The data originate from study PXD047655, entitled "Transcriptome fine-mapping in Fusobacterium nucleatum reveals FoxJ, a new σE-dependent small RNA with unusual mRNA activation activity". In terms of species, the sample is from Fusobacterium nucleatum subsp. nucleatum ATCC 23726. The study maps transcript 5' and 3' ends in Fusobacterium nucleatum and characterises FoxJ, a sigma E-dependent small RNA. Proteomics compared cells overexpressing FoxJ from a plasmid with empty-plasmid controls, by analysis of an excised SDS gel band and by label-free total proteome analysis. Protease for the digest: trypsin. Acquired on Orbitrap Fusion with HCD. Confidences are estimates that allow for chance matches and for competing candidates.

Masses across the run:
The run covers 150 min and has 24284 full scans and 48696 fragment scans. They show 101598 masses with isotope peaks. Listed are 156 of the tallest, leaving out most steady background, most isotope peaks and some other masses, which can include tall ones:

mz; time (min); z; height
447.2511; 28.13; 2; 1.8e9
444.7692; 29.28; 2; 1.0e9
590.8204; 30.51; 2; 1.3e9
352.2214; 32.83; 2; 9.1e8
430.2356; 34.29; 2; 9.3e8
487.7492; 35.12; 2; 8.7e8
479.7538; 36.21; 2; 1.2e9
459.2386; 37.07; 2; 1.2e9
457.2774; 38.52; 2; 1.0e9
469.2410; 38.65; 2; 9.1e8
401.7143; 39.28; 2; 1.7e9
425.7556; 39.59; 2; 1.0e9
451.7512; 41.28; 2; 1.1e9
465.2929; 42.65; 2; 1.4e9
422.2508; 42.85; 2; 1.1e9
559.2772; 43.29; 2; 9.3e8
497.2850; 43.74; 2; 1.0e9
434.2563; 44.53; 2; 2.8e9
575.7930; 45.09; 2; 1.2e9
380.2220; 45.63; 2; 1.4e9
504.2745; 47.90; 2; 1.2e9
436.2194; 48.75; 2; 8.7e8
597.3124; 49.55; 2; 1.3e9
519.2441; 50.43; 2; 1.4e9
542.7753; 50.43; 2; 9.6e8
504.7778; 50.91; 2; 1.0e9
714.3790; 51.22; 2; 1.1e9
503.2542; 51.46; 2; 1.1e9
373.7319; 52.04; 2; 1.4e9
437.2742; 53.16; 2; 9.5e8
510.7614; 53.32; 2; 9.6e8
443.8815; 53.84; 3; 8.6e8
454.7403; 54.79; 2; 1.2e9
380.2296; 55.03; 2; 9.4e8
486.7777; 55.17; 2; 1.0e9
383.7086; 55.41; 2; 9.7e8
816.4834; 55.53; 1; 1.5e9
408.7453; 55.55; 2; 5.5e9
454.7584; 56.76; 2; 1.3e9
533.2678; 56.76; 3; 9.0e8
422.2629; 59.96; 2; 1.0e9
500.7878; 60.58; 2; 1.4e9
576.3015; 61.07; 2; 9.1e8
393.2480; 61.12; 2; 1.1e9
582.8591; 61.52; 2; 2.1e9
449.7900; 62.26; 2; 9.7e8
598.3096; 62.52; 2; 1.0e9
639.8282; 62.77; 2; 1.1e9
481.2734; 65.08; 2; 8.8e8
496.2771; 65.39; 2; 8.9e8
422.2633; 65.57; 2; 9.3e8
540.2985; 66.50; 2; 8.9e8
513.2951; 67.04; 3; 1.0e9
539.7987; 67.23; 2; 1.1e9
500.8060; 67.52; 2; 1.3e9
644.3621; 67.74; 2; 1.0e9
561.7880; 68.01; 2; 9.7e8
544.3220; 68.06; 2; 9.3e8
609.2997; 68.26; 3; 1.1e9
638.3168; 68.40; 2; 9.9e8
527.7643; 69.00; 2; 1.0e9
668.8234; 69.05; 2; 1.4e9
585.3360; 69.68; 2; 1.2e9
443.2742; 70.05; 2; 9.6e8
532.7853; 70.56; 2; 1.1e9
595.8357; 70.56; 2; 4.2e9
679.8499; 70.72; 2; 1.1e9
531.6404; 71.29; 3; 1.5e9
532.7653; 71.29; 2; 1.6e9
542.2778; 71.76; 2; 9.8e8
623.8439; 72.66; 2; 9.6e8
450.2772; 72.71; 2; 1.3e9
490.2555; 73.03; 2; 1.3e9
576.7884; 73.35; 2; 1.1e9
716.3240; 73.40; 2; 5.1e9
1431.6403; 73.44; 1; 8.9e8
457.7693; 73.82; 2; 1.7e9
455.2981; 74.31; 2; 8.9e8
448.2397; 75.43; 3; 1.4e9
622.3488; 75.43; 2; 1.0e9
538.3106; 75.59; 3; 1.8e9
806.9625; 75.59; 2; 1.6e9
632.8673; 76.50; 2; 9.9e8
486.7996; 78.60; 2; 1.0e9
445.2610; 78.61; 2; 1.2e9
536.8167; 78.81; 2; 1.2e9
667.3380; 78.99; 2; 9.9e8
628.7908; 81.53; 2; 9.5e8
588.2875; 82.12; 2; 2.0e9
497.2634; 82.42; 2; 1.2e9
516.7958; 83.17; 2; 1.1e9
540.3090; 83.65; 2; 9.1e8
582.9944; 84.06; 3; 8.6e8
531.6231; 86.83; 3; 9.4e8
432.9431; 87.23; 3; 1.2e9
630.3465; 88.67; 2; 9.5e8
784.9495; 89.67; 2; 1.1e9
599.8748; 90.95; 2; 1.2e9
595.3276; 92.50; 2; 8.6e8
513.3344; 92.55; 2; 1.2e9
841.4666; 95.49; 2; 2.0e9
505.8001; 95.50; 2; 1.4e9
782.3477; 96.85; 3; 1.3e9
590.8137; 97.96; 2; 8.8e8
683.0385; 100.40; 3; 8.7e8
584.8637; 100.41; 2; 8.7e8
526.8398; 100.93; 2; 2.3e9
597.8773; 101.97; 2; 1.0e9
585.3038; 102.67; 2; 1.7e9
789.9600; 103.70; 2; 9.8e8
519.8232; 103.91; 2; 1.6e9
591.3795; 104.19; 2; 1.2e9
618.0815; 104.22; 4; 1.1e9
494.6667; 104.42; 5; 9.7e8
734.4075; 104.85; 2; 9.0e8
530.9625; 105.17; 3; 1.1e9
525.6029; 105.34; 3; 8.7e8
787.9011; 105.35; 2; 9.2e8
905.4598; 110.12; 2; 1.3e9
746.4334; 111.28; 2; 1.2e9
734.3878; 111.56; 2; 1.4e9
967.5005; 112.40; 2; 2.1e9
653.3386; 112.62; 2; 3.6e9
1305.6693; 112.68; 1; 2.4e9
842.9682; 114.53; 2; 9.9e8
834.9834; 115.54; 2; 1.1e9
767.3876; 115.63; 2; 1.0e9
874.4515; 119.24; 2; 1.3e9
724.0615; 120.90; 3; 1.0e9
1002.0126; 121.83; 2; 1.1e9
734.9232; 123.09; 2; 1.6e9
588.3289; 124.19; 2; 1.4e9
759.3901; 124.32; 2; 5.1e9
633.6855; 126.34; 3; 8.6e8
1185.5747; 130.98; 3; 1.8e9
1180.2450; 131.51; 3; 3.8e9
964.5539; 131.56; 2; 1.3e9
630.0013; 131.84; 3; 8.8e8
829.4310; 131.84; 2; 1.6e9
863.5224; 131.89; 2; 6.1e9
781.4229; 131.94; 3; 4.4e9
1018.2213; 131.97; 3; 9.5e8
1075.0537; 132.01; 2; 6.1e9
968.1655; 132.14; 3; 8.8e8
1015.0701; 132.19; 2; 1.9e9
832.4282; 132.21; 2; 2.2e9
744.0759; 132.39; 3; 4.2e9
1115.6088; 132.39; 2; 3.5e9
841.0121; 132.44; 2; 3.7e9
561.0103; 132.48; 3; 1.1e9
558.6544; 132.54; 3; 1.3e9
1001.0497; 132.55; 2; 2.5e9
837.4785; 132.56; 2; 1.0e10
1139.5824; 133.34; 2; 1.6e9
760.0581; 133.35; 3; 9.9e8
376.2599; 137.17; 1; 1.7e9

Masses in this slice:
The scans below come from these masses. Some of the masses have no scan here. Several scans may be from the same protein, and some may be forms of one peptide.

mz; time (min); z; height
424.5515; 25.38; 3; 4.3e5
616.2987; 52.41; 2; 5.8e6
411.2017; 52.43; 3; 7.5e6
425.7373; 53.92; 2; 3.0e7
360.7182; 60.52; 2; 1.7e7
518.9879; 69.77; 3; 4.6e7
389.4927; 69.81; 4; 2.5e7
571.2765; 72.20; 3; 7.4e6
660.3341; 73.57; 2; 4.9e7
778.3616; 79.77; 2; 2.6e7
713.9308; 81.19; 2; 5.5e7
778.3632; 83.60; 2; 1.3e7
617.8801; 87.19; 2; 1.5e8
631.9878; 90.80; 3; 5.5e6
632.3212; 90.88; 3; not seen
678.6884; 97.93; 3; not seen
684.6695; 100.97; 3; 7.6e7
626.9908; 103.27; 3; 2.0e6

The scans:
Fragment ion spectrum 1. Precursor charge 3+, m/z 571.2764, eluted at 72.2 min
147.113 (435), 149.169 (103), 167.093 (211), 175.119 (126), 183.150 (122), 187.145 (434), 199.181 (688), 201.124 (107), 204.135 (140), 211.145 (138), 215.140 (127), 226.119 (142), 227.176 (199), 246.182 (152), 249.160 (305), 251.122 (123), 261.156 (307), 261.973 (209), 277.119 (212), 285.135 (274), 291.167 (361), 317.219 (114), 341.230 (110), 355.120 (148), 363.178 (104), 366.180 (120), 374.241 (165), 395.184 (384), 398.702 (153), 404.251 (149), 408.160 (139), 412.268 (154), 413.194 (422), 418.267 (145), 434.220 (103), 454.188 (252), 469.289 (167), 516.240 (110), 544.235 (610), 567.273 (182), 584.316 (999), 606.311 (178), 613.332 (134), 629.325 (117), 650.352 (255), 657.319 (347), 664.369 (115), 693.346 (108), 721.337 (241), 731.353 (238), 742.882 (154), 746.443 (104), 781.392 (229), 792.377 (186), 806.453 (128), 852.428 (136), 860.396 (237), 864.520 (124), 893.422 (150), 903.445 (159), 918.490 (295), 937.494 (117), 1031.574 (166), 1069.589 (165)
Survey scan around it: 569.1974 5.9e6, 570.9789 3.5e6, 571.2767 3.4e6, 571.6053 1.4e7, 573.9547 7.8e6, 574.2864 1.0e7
Identified fragments: {"y_1": 147.113, "y_2": 261.156, "y_3": 374.241, "y_5": 650.352, "y_6": 781.392, "y_7": 852.428, "b_3": 341.230, "b_4": 412.268, "b_5": 469.289, "b_6": 584.316, "b_7": 731.353, "b_7²⁺": 366.180, "b_8": 860.396, "int(MFE)": 408.160}
Assignment: RIAAGDM(+15.99)EAMFELNK 0.99

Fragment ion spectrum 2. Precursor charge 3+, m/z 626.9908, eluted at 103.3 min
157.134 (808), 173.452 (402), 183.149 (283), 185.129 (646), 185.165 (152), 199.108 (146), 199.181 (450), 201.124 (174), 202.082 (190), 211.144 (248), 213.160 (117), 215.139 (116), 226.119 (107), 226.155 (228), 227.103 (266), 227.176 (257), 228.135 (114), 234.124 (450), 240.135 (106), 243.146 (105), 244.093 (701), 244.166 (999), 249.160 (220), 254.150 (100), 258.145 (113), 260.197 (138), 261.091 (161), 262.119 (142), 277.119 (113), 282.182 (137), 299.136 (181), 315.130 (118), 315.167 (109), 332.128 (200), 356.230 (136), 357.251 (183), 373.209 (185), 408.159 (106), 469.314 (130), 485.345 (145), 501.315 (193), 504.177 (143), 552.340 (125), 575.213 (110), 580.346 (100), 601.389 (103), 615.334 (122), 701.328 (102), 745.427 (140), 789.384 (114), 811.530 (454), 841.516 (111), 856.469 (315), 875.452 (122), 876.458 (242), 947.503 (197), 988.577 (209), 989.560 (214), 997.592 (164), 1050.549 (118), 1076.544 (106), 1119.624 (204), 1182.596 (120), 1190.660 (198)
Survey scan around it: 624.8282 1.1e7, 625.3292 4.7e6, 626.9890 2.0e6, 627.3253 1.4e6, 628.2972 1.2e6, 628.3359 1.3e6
Identified fragments: {"y_2": 244.166, "y_3": 357.251, "y_4": 485.345, "y_7": 841.516, "y_8": 988.577, "y_9": 1119.624, "y_10": 1190.660, "b_2": 185.129, "y_2-H2O": 226.155, "a_2": 157.134, "int(AGD)": 244.093, "int(AAGD)": 315.130, "int(MEA)": 332.128, "int(LNK)": 356.230, "int(MFE)": 408.159, "int(LNKL)": 469.314}
Assignment: IAAGDMEAMFELNKLPK as its M+1 isotope 0.99

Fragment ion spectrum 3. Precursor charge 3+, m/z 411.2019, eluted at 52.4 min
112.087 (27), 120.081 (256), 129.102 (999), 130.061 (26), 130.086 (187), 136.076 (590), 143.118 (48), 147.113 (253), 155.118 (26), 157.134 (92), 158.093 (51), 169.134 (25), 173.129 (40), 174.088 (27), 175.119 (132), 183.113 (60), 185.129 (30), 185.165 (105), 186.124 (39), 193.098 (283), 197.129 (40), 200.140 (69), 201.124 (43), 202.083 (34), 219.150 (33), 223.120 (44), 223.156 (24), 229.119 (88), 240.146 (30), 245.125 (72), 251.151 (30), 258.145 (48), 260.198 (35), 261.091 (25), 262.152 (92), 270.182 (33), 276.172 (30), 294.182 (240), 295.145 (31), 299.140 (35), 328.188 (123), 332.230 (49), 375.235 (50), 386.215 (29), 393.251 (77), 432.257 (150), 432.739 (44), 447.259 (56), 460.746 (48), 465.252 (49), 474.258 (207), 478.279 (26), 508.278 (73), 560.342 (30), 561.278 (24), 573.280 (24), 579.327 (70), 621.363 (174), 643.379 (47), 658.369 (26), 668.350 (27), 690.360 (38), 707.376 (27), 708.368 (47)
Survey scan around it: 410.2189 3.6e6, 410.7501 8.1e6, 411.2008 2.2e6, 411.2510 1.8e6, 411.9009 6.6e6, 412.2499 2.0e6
Identified fragments: {"y_1": 175.119, "y_2": 262.152, "y_3": 375.235, "y_4": 432.257, "y_5": 579.327, "y_6": 708.368, "y_7²⁺": 432.739, "y_1-NH3": 158.093, "y_2-NH3": 245.125, "y_6-H2O": 690.360, "a_2": 193.098, "int(GIS)": 258.145, "imm R-NH3": 112.087, "imm F": 120.081, "imm Y": 136.076}
Assignment: GYM(+15.99)REFGISR 0.99
Further peaks fit a co-eluting peptide: VINSIM(+15.99)LDGKK (3+, m/z 411.90): y_1 147.113, y_3 332.230, y_4 447.259, y_5 560.342, y_6 707.376

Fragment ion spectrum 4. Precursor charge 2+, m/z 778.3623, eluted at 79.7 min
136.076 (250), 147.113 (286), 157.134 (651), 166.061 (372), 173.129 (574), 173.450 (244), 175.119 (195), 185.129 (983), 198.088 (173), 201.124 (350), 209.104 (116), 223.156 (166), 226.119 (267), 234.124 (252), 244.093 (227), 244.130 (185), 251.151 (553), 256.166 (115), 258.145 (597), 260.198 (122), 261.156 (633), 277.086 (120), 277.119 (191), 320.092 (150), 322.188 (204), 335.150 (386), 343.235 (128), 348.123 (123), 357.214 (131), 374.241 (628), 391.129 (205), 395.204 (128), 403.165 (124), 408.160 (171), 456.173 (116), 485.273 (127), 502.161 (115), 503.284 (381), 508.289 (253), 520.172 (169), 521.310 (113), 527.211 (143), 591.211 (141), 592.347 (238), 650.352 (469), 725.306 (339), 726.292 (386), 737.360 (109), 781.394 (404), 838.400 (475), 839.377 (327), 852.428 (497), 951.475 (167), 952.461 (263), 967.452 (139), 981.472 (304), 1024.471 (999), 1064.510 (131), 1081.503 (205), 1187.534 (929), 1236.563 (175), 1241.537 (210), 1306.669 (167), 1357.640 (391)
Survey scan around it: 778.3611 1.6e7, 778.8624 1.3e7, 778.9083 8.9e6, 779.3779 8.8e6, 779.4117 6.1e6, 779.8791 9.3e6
Relative to scan 1, the neutral mass is about 156.10 Da lighter. Recurring here: scan 1's y_1, y_2, y_3, y_5, y_6 and y_7. Moved by the same mass: that scan's b_3 to 185.129 (b_2 here), b_4 to 256.166 (b_3 here).
Identified fragments: {"y_1": 147.113, "y_2": 261.156, "y_3": 374.241, "y_4": 503.284, "y_5": 650.352, "y_6": 781.394, "y_7": 852.428, "y_8": 981.472, "b_2": 185.129, "b_3": 256.166, "y_2-NH3": 244.130, "y_3-NH3": 357.214, "y_4-H2O": 485.273, "y_9-CH4SO": 1064.510, "y_11-CH4SO": 1236.563, "a_2": 157.134, "int(AGD)": 244.093, "int(GDM(+15.99))": 320.092, "int(M(+15.99)EA)": 348.123, "int(AGDM(+15.99))": 391.129, "int(MFE)": 408.160}
Assignment: IAAGDM(+15.99)EAMFELNK 0.99

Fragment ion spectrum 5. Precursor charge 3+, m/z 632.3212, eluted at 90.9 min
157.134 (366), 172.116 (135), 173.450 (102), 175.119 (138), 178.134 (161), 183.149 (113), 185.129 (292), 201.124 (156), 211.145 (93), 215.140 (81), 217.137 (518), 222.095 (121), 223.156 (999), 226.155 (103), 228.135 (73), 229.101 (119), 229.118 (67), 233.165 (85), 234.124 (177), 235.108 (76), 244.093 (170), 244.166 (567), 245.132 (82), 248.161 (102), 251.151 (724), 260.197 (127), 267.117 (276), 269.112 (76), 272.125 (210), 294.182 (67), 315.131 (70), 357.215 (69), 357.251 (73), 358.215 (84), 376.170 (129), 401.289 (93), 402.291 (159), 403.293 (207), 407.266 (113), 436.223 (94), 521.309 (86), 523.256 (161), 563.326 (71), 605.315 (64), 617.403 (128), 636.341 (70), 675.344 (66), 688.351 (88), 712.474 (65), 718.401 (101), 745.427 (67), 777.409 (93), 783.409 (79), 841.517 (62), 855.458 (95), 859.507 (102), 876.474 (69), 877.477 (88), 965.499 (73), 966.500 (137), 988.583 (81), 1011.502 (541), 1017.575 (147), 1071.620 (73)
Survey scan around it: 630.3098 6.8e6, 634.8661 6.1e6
Identified fragments: {"y_2": 244.166, "y_3": 357.251, "y_6": 712.474, "y_7": 841.517, "y_8": 988.583, "b_2": 185.129, "y_2-H2O": 226.155, "y_9-CH4SO": 1071.620, "a_2": 157.134}
Assignment: IAAGDMEAM(+15.99)FELNKLPK as its M+1 isotope 0.60; else IAAGDM(+15.99)EAMFELNKLPK as its M+1 isotope 0.25
These differ only in where the modification sits.

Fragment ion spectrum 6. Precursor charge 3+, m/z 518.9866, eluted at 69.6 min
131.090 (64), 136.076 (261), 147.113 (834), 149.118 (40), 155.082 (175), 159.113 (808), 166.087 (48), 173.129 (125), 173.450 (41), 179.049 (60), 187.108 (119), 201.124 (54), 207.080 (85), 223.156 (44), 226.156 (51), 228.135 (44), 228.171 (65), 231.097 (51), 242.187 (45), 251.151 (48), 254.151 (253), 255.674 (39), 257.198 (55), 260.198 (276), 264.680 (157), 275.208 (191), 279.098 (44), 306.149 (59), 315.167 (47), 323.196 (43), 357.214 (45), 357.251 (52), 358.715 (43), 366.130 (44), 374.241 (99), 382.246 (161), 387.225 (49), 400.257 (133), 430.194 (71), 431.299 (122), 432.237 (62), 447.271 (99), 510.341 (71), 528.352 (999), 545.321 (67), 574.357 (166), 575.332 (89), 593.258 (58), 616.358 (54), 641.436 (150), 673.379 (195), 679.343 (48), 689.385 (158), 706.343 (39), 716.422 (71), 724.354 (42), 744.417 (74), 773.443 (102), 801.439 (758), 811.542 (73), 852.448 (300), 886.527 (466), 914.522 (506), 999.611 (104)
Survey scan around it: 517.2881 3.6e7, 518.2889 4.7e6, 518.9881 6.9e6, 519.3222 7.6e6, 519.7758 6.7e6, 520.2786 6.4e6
Identified fragments: {"y_1": 147.113, "y_2": 275.208, "y_4": 431.299, "y_5": 528.352, "y_5²⁺": 264.680, "y_6": 641.436, "y_8": 811.542, "b_3": 432.237, "b_4": 545.321, "b_5": 616.358, "b_6": 673.379, "b_7": 744.417, "b_8": 801.439, "b_9": 914.522, "y_2-H2O": 257.198, "y_3-NH3": 357.251, "a_7": 716.422, "a_8": 773.443, "a_9": 886.527, "int(PG)": 155.082, "int(VK)": 228.171, "int(PGV)": 254.151, "int(PGVK)": 382.246}
Assignment: FRQLAGAGLIPGVKK 0.99

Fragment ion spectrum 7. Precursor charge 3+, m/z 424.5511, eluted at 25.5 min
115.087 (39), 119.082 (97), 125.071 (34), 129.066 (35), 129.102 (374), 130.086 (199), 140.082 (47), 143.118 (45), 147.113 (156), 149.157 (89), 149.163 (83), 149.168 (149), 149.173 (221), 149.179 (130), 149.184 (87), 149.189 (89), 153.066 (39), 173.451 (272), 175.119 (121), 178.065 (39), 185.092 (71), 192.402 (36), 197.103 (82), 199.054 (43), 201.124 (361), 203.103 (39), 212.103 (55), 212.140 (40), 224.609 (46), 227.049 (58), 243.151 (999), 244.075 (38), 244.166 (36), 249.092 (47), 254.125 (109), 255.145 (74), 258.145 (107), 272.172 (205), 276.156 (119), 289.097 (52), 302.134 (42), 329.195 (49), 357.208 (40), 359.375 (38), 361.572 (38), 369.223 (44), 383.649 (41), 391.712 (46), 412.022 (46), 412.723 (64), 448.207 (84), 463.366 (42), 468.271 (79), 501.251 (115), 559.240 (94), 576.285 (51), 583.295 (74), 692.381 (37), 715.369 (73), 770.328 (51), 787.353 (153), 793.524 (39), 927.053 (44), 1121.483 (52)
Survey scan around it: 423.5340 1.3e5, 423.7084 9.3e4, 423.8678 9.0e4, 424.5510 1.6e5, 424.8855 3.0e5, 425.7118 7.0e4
Identified fragments: {"y_1": 175.119, "y_2": 272.172, "y_4²⁺": 243.151, "y_6²⁺": 357.208, "y_8²⁺": 501.251, "b_4": 559.240, "b_6": 787.353, "y_2-NH3": 255.145, "y_4-NH3": 468.271, "y_5-NH3": 583.295, "y_7-NH3²⁺": 412.723, "b_2-NH3": 254.125, "b_6-NH3": 770.328}
Assignment: NRC(+57.02)QLDGRPR 0.99

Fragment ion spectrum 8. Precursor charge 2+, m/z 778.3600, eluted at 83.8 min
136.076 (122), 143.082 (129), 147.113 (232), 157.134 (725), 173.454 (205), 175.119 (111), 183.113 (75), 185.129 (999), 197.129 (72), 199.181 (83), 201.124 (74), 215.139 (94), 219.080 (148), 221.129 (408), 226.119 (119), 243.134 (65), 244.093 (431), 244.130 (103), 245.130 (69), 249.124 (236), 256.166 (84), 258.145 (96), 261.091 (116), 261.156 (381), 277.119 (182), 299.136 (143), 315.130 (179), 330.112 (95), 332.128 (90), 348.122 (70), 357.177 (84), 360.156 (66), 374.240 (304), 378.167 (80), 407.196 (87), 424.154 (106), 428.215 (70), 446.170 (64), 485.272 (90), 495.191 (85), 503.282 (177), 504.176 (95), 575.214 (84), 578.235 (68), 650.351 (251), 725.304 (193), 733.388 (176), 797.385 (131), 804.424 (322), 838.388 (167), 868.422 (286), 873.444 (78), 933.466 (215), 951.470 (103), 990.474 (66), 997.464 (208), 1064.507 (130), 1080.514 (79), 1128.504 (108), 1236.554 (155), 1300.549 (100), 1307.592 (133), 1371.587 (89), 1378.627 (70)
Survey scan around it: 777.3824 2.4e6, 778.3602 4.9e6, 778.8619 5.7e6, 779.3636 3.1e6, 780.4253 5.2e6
Same precursor as scan 4, but 4 min later. A modification may sit on another residue here, which would move the fragments between the two sites. Shared peaks include scan 4's b_2, b_3, y_1, y_2, y_3, y_4 and y_5.
Identified fragments: {"y_1": 147.113, "y_2": 261.156, "y_3": 374.240, "y_4": 503.282, "y_5": 650.351, "y_6": 797.385, "y_7": 868.422, "y_8": 997.464, "y_9": 1128.504, "y_11": 1300.549, "y_12": 1371.587, "b_2": 185.129, "b_3": 256.166, "b_5": 428.215, "y_2-NH3": 244.130, "y_4-H2O": 485.272, "y_6-CH4SO": 733.388, "y_7-CH4SO": 804.424, "y_8-CH4SO": 933.466, "y_9-CH4SO": 1064.507, "y_11-CH4SO": 1236.554, "y_12-CH4SO": 1307.592, "y_13-CH4SO": 1378.627, "a_2": 157.134, "int(AA)": 143.082, "int(EL-CO)": 215.139, "int(AM(+15.99))": 219.080, "int(EL)": 243.134, "int(AGD)": 244.093, "int(FE-CO)": 249.124, "int(ME)": 261.091, "int(FE)": 277.119, "int(AAGD)": 315.130, "int(EAM(+15.99)-H2O)": 330.112, "int(MEA)": 332.128, "int(EAM(+15.99))": 348.122, "int(ELN)": 357.177, "int(M(+15.99)FE)": 424.154, "int(EAM(+15.99)F)": 495.191}
Assignment: IAAGDMEAM(+15.99)FELNK 0.99

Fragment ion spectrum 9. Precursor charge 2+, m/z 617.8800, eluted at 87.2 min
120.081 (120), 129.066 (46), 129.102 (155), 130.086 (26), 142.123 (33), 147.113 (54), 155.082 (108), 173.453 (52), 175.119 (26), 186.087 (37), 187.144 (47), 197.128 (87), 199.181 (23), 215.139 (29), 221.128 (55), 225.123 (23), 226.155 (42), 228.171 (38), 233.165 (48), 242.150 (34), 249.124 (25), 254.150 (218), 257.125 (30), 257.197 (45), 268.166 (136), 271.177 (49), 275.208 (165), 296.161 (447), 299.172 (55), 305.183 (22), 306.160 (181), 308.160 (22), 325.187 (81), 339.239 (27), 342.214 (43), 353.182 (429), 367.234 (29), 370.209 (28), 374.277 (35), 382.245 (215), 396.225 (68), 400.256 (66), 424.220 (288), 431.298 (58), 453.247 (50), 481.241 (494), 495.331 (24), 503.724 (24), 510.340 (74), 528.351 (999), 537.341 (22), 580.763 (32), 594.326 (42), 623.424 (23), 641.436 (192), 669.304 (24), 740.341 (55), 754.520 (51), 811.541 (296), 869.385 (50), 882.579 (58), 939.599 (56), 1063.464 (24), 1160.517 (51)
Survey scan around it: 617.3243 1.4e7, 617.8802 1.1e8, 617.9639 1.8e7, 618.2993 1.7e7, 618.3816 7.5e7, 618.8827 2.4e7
Compared with scan 6, this peptide measures about 320.19 Da lighter. Recurring here: scan 6's y_1, y_2, y_4, y_5, y_6 and y_8. Shifted by that mass: scan 6's b_4 to 225.123 (b_2 here), b_5 to 296.161 (b_3 here), b_6 to 353.182 (b_4 here), b_7 to 424.220 (b_5 here), b_8 to 481.241 (b_6 here).
Identified fragments: {"y_1": 147.113, "y_2": 275.208, "y_3": 374.277, "y_4": 431.298, "y_5": 528.351, "y_6": 641.436, "y_7": 754.520, "y_8": 811.541, "y_9": 882.579, "y_10": 939.599, "b_2": 225.123, "b_3": 296.161, "b_4": 353.182, "b_5": 424.220, "b_6": 481.241, "b_7": 594.326, "y_1-H2O": 129.102, "y_1-NH3": 130.086, "y_2-H2O": 257.197, "a_2": 197.128, "a_3": 268.166, "a_4": 325.187, "a_5": 396.225, "a_6": 453.247, "int(AG)": 129.066, "int(PG)": 155.082, "int(GAG)": 186.087, "int(VK)": 228.171, "int(LAG)": 242.150, "int(PGV)": 254.150, "int(AGAG)": 257.125, "int(GAGL)": 299.172, "int(IPGV)": 367.234, "int(PGVK)": 382.245}
Assignment: (-17.03)-QLAGAGLIPGVKK 0.99
Further peaks fit a co-eluting peptide: ITFIDTPGHEAFTDMR (3+, m/z 617.63): y_1 175.119, b_2 215.139, y_2 306.160, y_5 669.304, y_6 740.341, y_7 869.385, y_9 1063.464, y_10 1160.517

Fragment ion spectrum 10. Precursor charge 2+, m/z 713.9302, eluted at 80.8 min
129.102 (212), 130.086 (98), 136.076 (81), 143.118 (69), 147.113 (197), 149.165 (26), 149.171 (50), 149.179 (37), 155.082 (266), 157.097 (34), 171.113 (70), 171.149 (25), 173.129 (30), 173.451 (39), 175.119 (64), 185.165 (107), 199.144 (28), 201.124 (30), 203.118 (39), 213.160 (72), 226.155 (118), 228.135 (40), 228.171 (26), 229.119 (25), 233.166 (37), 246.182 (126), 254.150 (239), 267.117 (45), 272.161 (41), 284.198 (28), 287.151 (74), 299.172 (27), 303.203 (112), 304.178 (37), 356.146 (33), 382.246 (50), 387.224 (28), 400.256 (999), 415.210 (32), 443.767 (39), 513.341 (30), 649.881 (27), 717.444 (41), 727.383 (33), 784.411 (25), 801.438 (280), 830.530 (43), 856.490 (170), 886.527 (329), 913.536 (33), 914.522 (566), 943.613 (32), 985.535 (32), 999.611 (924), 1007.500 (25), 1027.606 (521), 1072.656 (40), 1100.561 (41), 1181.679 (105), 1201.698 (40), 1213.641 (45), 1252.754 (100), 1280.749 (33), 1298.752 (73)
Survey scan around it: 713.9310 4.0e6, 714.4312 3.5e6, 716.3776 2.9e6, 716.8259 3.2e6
Relative to scan 6, this peptide measures about 128.09 Da lighter. Shared peaks include that scan's b_8, b_9 and y_1. Shifted by that mass: that scan's y_4 to 303.203 (y_3 here), y_5 to 400.256 (y_4 here), y_6 to 513.341 (y_5 here).
Identified fragments: {"y_1": 147.113, "y_2": 246.182, "y_3": 303.203, "y_4": 400.256, "y_5": 513.341, "b_2": 304.178, "b_8": 801.438, "b_9": 914.522, "b_10": 1027.606, "b_12": 1181.679, "b_13": 1280.749, "y_1-H2O": 129.102, "y_1-NH3": 130.086, "y_2-H2O": 228.171, "y_4-H2O": 382.246, "b_2-NH3": 287.151, "b_3-NH3": 415.210, "b_7-NH3": 727.383, "b_8-NH3": 784.411, "a_9": 886.527, "a_10": 999.611, "a_13": 1252.754, "int(GL-CO)": 143.118, "int(PG)": 155.082, "int(GV)": 157.097, "int(GL)": 171.113, "int(PGV)": 254.150, "int(GLI)": 284.198, "int(GAGL)": 299.172}
Assignment: FRQLAGAGLIPGVK 0.99

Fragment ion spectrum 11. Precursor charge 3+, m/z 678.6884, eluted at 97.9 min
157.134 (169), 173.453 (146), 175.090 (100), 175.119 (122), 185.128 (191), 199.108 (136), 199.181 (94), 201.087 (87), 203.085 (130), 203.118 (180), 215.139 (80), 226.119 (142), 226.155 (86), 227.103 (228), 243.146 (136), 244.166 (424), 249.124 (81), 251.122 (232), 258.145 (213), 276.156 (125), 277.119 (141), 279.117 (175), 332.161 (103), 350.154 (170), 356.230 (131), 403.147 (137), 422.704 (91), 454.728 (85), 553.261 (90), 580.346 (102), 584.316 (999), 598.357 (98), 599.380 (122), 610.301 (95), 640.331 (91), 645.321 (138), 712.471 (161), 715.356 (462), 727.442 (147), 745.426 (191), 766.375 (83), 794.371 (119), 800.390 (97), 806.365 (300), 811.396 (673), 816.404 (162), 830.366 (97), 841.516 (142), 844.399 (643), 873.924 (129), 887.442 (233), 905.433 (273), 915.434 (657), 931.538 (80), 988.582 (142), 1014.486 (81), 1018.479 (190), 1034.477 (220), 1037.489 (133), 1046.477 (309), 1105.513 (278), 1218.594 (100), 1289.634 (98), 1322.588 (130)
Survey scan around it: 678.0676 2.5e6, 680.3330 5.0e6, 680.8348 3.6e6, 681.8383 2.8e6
Identified fragments: {"y_2": 244.166, "y_6": 712.471, "y_7": 841.516, "y_8": 988.582, "b_6": 584.316, "b_7": 715.356, "b_8": 844.399, "b_8²⁺": 422.704, "b_9": 915.434, "b_10": 1046.477, "b_12": 1322.588, "y_2-H2O": 226.155, "y_16-H2O²⁺": 873.924, "b_16-NH3²⁺": 887.442, "a_8": 816.404, "a_10": 1018.479, "int(AMF)": 350.154, "int(LNK)": 356.230}
Assignment: RIAAGDMEAMFELNKLPK 0.99

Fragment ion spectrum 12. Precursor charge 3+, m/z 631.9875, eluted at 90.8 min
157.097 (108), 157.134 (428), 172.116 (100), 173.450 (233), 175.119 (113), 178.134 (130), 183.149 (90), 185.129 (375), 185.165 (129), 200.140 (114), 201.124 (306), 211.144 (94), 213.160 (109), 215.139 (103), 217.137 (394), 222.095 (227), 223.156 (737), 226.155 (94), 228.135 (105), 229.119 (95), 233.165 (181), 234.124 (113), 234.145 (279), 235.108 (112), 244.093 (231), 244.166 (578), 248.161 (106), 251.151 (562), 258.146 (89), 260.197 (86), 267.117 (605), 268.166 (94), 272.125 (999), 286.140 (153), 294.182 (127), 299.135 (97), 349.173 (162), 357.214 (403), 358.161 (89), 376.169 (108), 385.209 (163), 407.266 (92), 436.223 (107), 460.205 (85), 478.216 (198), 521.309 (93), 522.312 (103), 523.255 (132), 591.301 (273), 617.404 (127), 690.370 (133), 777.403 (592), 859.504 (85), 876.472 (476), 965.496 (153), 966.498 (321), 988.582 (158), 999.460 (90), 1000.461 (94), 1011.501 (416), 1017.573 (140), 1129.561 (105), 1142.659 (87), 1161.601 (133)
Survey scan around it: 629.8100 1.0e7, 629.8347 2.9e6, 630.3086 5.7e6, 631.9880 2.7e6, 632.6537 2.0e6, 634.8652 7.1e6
Identified fragments: {"y_2": 244.166, "y_8": 988.582, "b_2": 185.129, "y_2-H2O": 226.155, "y_10-CH4SO": 1142.659, "a_2": 157.134}
Assignment: IAAGDMEAM(+15.99)FELNKLPK 0.40; else IAAGDM(+15.99)EAMFELNKLPK 0.15
These differ only in where the modification sits.

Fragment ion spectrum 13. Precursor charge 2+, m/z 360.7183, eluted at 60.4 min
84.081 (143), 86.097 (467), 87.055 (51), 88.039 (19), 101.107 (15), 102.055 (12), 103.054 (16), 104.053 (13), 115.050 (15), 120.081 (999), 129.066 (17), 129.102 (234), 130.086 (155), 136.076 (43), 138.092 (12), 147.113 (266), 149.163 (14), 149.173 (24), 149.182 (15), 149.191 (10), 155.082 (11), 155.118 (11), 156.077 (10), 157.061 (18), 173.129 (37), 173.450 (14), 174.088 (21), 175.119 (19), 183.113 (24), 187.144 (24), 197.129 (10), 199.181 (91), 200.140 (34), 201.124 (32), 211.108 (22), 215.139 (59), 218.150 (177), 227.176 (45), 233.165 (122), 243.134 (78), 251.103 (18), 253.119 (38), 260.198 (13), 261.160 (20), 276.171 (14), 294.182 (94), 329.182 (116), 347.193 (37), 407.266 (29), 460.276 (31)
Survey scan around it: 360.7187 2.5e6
Identified fragments: -
Assignment: no confident match

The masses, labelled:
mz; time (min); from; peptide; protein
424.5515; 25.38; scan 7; NRC(+57.02)QLDGRPR; rpsN
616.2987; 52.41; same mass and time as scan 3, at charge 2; GYM(+15.99)REFGISR; rpsN
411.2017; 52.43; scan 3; GYM(+15.99)REFGISR; rpsN
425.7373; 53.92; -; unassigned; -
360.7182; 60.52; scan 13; unassigned; -
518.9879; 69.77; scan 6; FRQLAGAGLIPGVKK; rpsN
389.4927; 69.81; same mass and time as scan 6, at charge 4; FRQLAGAGLIPGVKK; rpsN
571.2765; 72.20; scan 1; RIAAGDM(+15.99)EAMFELNK; rpsN
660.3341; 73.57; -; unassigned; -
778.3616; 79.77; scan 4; IAAGDM(+15.99)EAMFELNK; rpsN
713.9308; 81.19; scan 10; FRQLAGAGLIPGVK; rpsN
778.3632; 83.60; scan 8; IAAGDMEAM(+15.99)FELNK; rpsN
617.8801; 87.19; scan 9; (-17.03)-QLAGAGLIPGVKK; rpsN
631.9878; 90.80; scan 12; IAAGDMEAM(+15.99)FELNKLPK (only a guess); rpsN, if the peptide is right
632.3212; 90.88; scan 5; IAAGDMEAM(+15.99)FELNKLPK as its M+1 isotope (site uncertain); rpsN
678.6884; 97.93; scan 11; RIAAGDMEAMFELNKLPK; rpsN
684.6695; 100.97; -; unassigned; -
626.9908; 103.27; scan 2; IAAGDMEAMFELNKLPK as its M+1 isotope; rpsN

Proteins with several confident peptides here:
- Scans 1, 2, 3, 4, 5, 6, 7, 8, 9, 10 and 11: 9 peptides of Small ribosomal subunit protein uS14 (rpsN, D5RFB6). These scans cover residues 30-47, 56-75 and 78-92 of its 95 residues. Scan 12 may belong here too.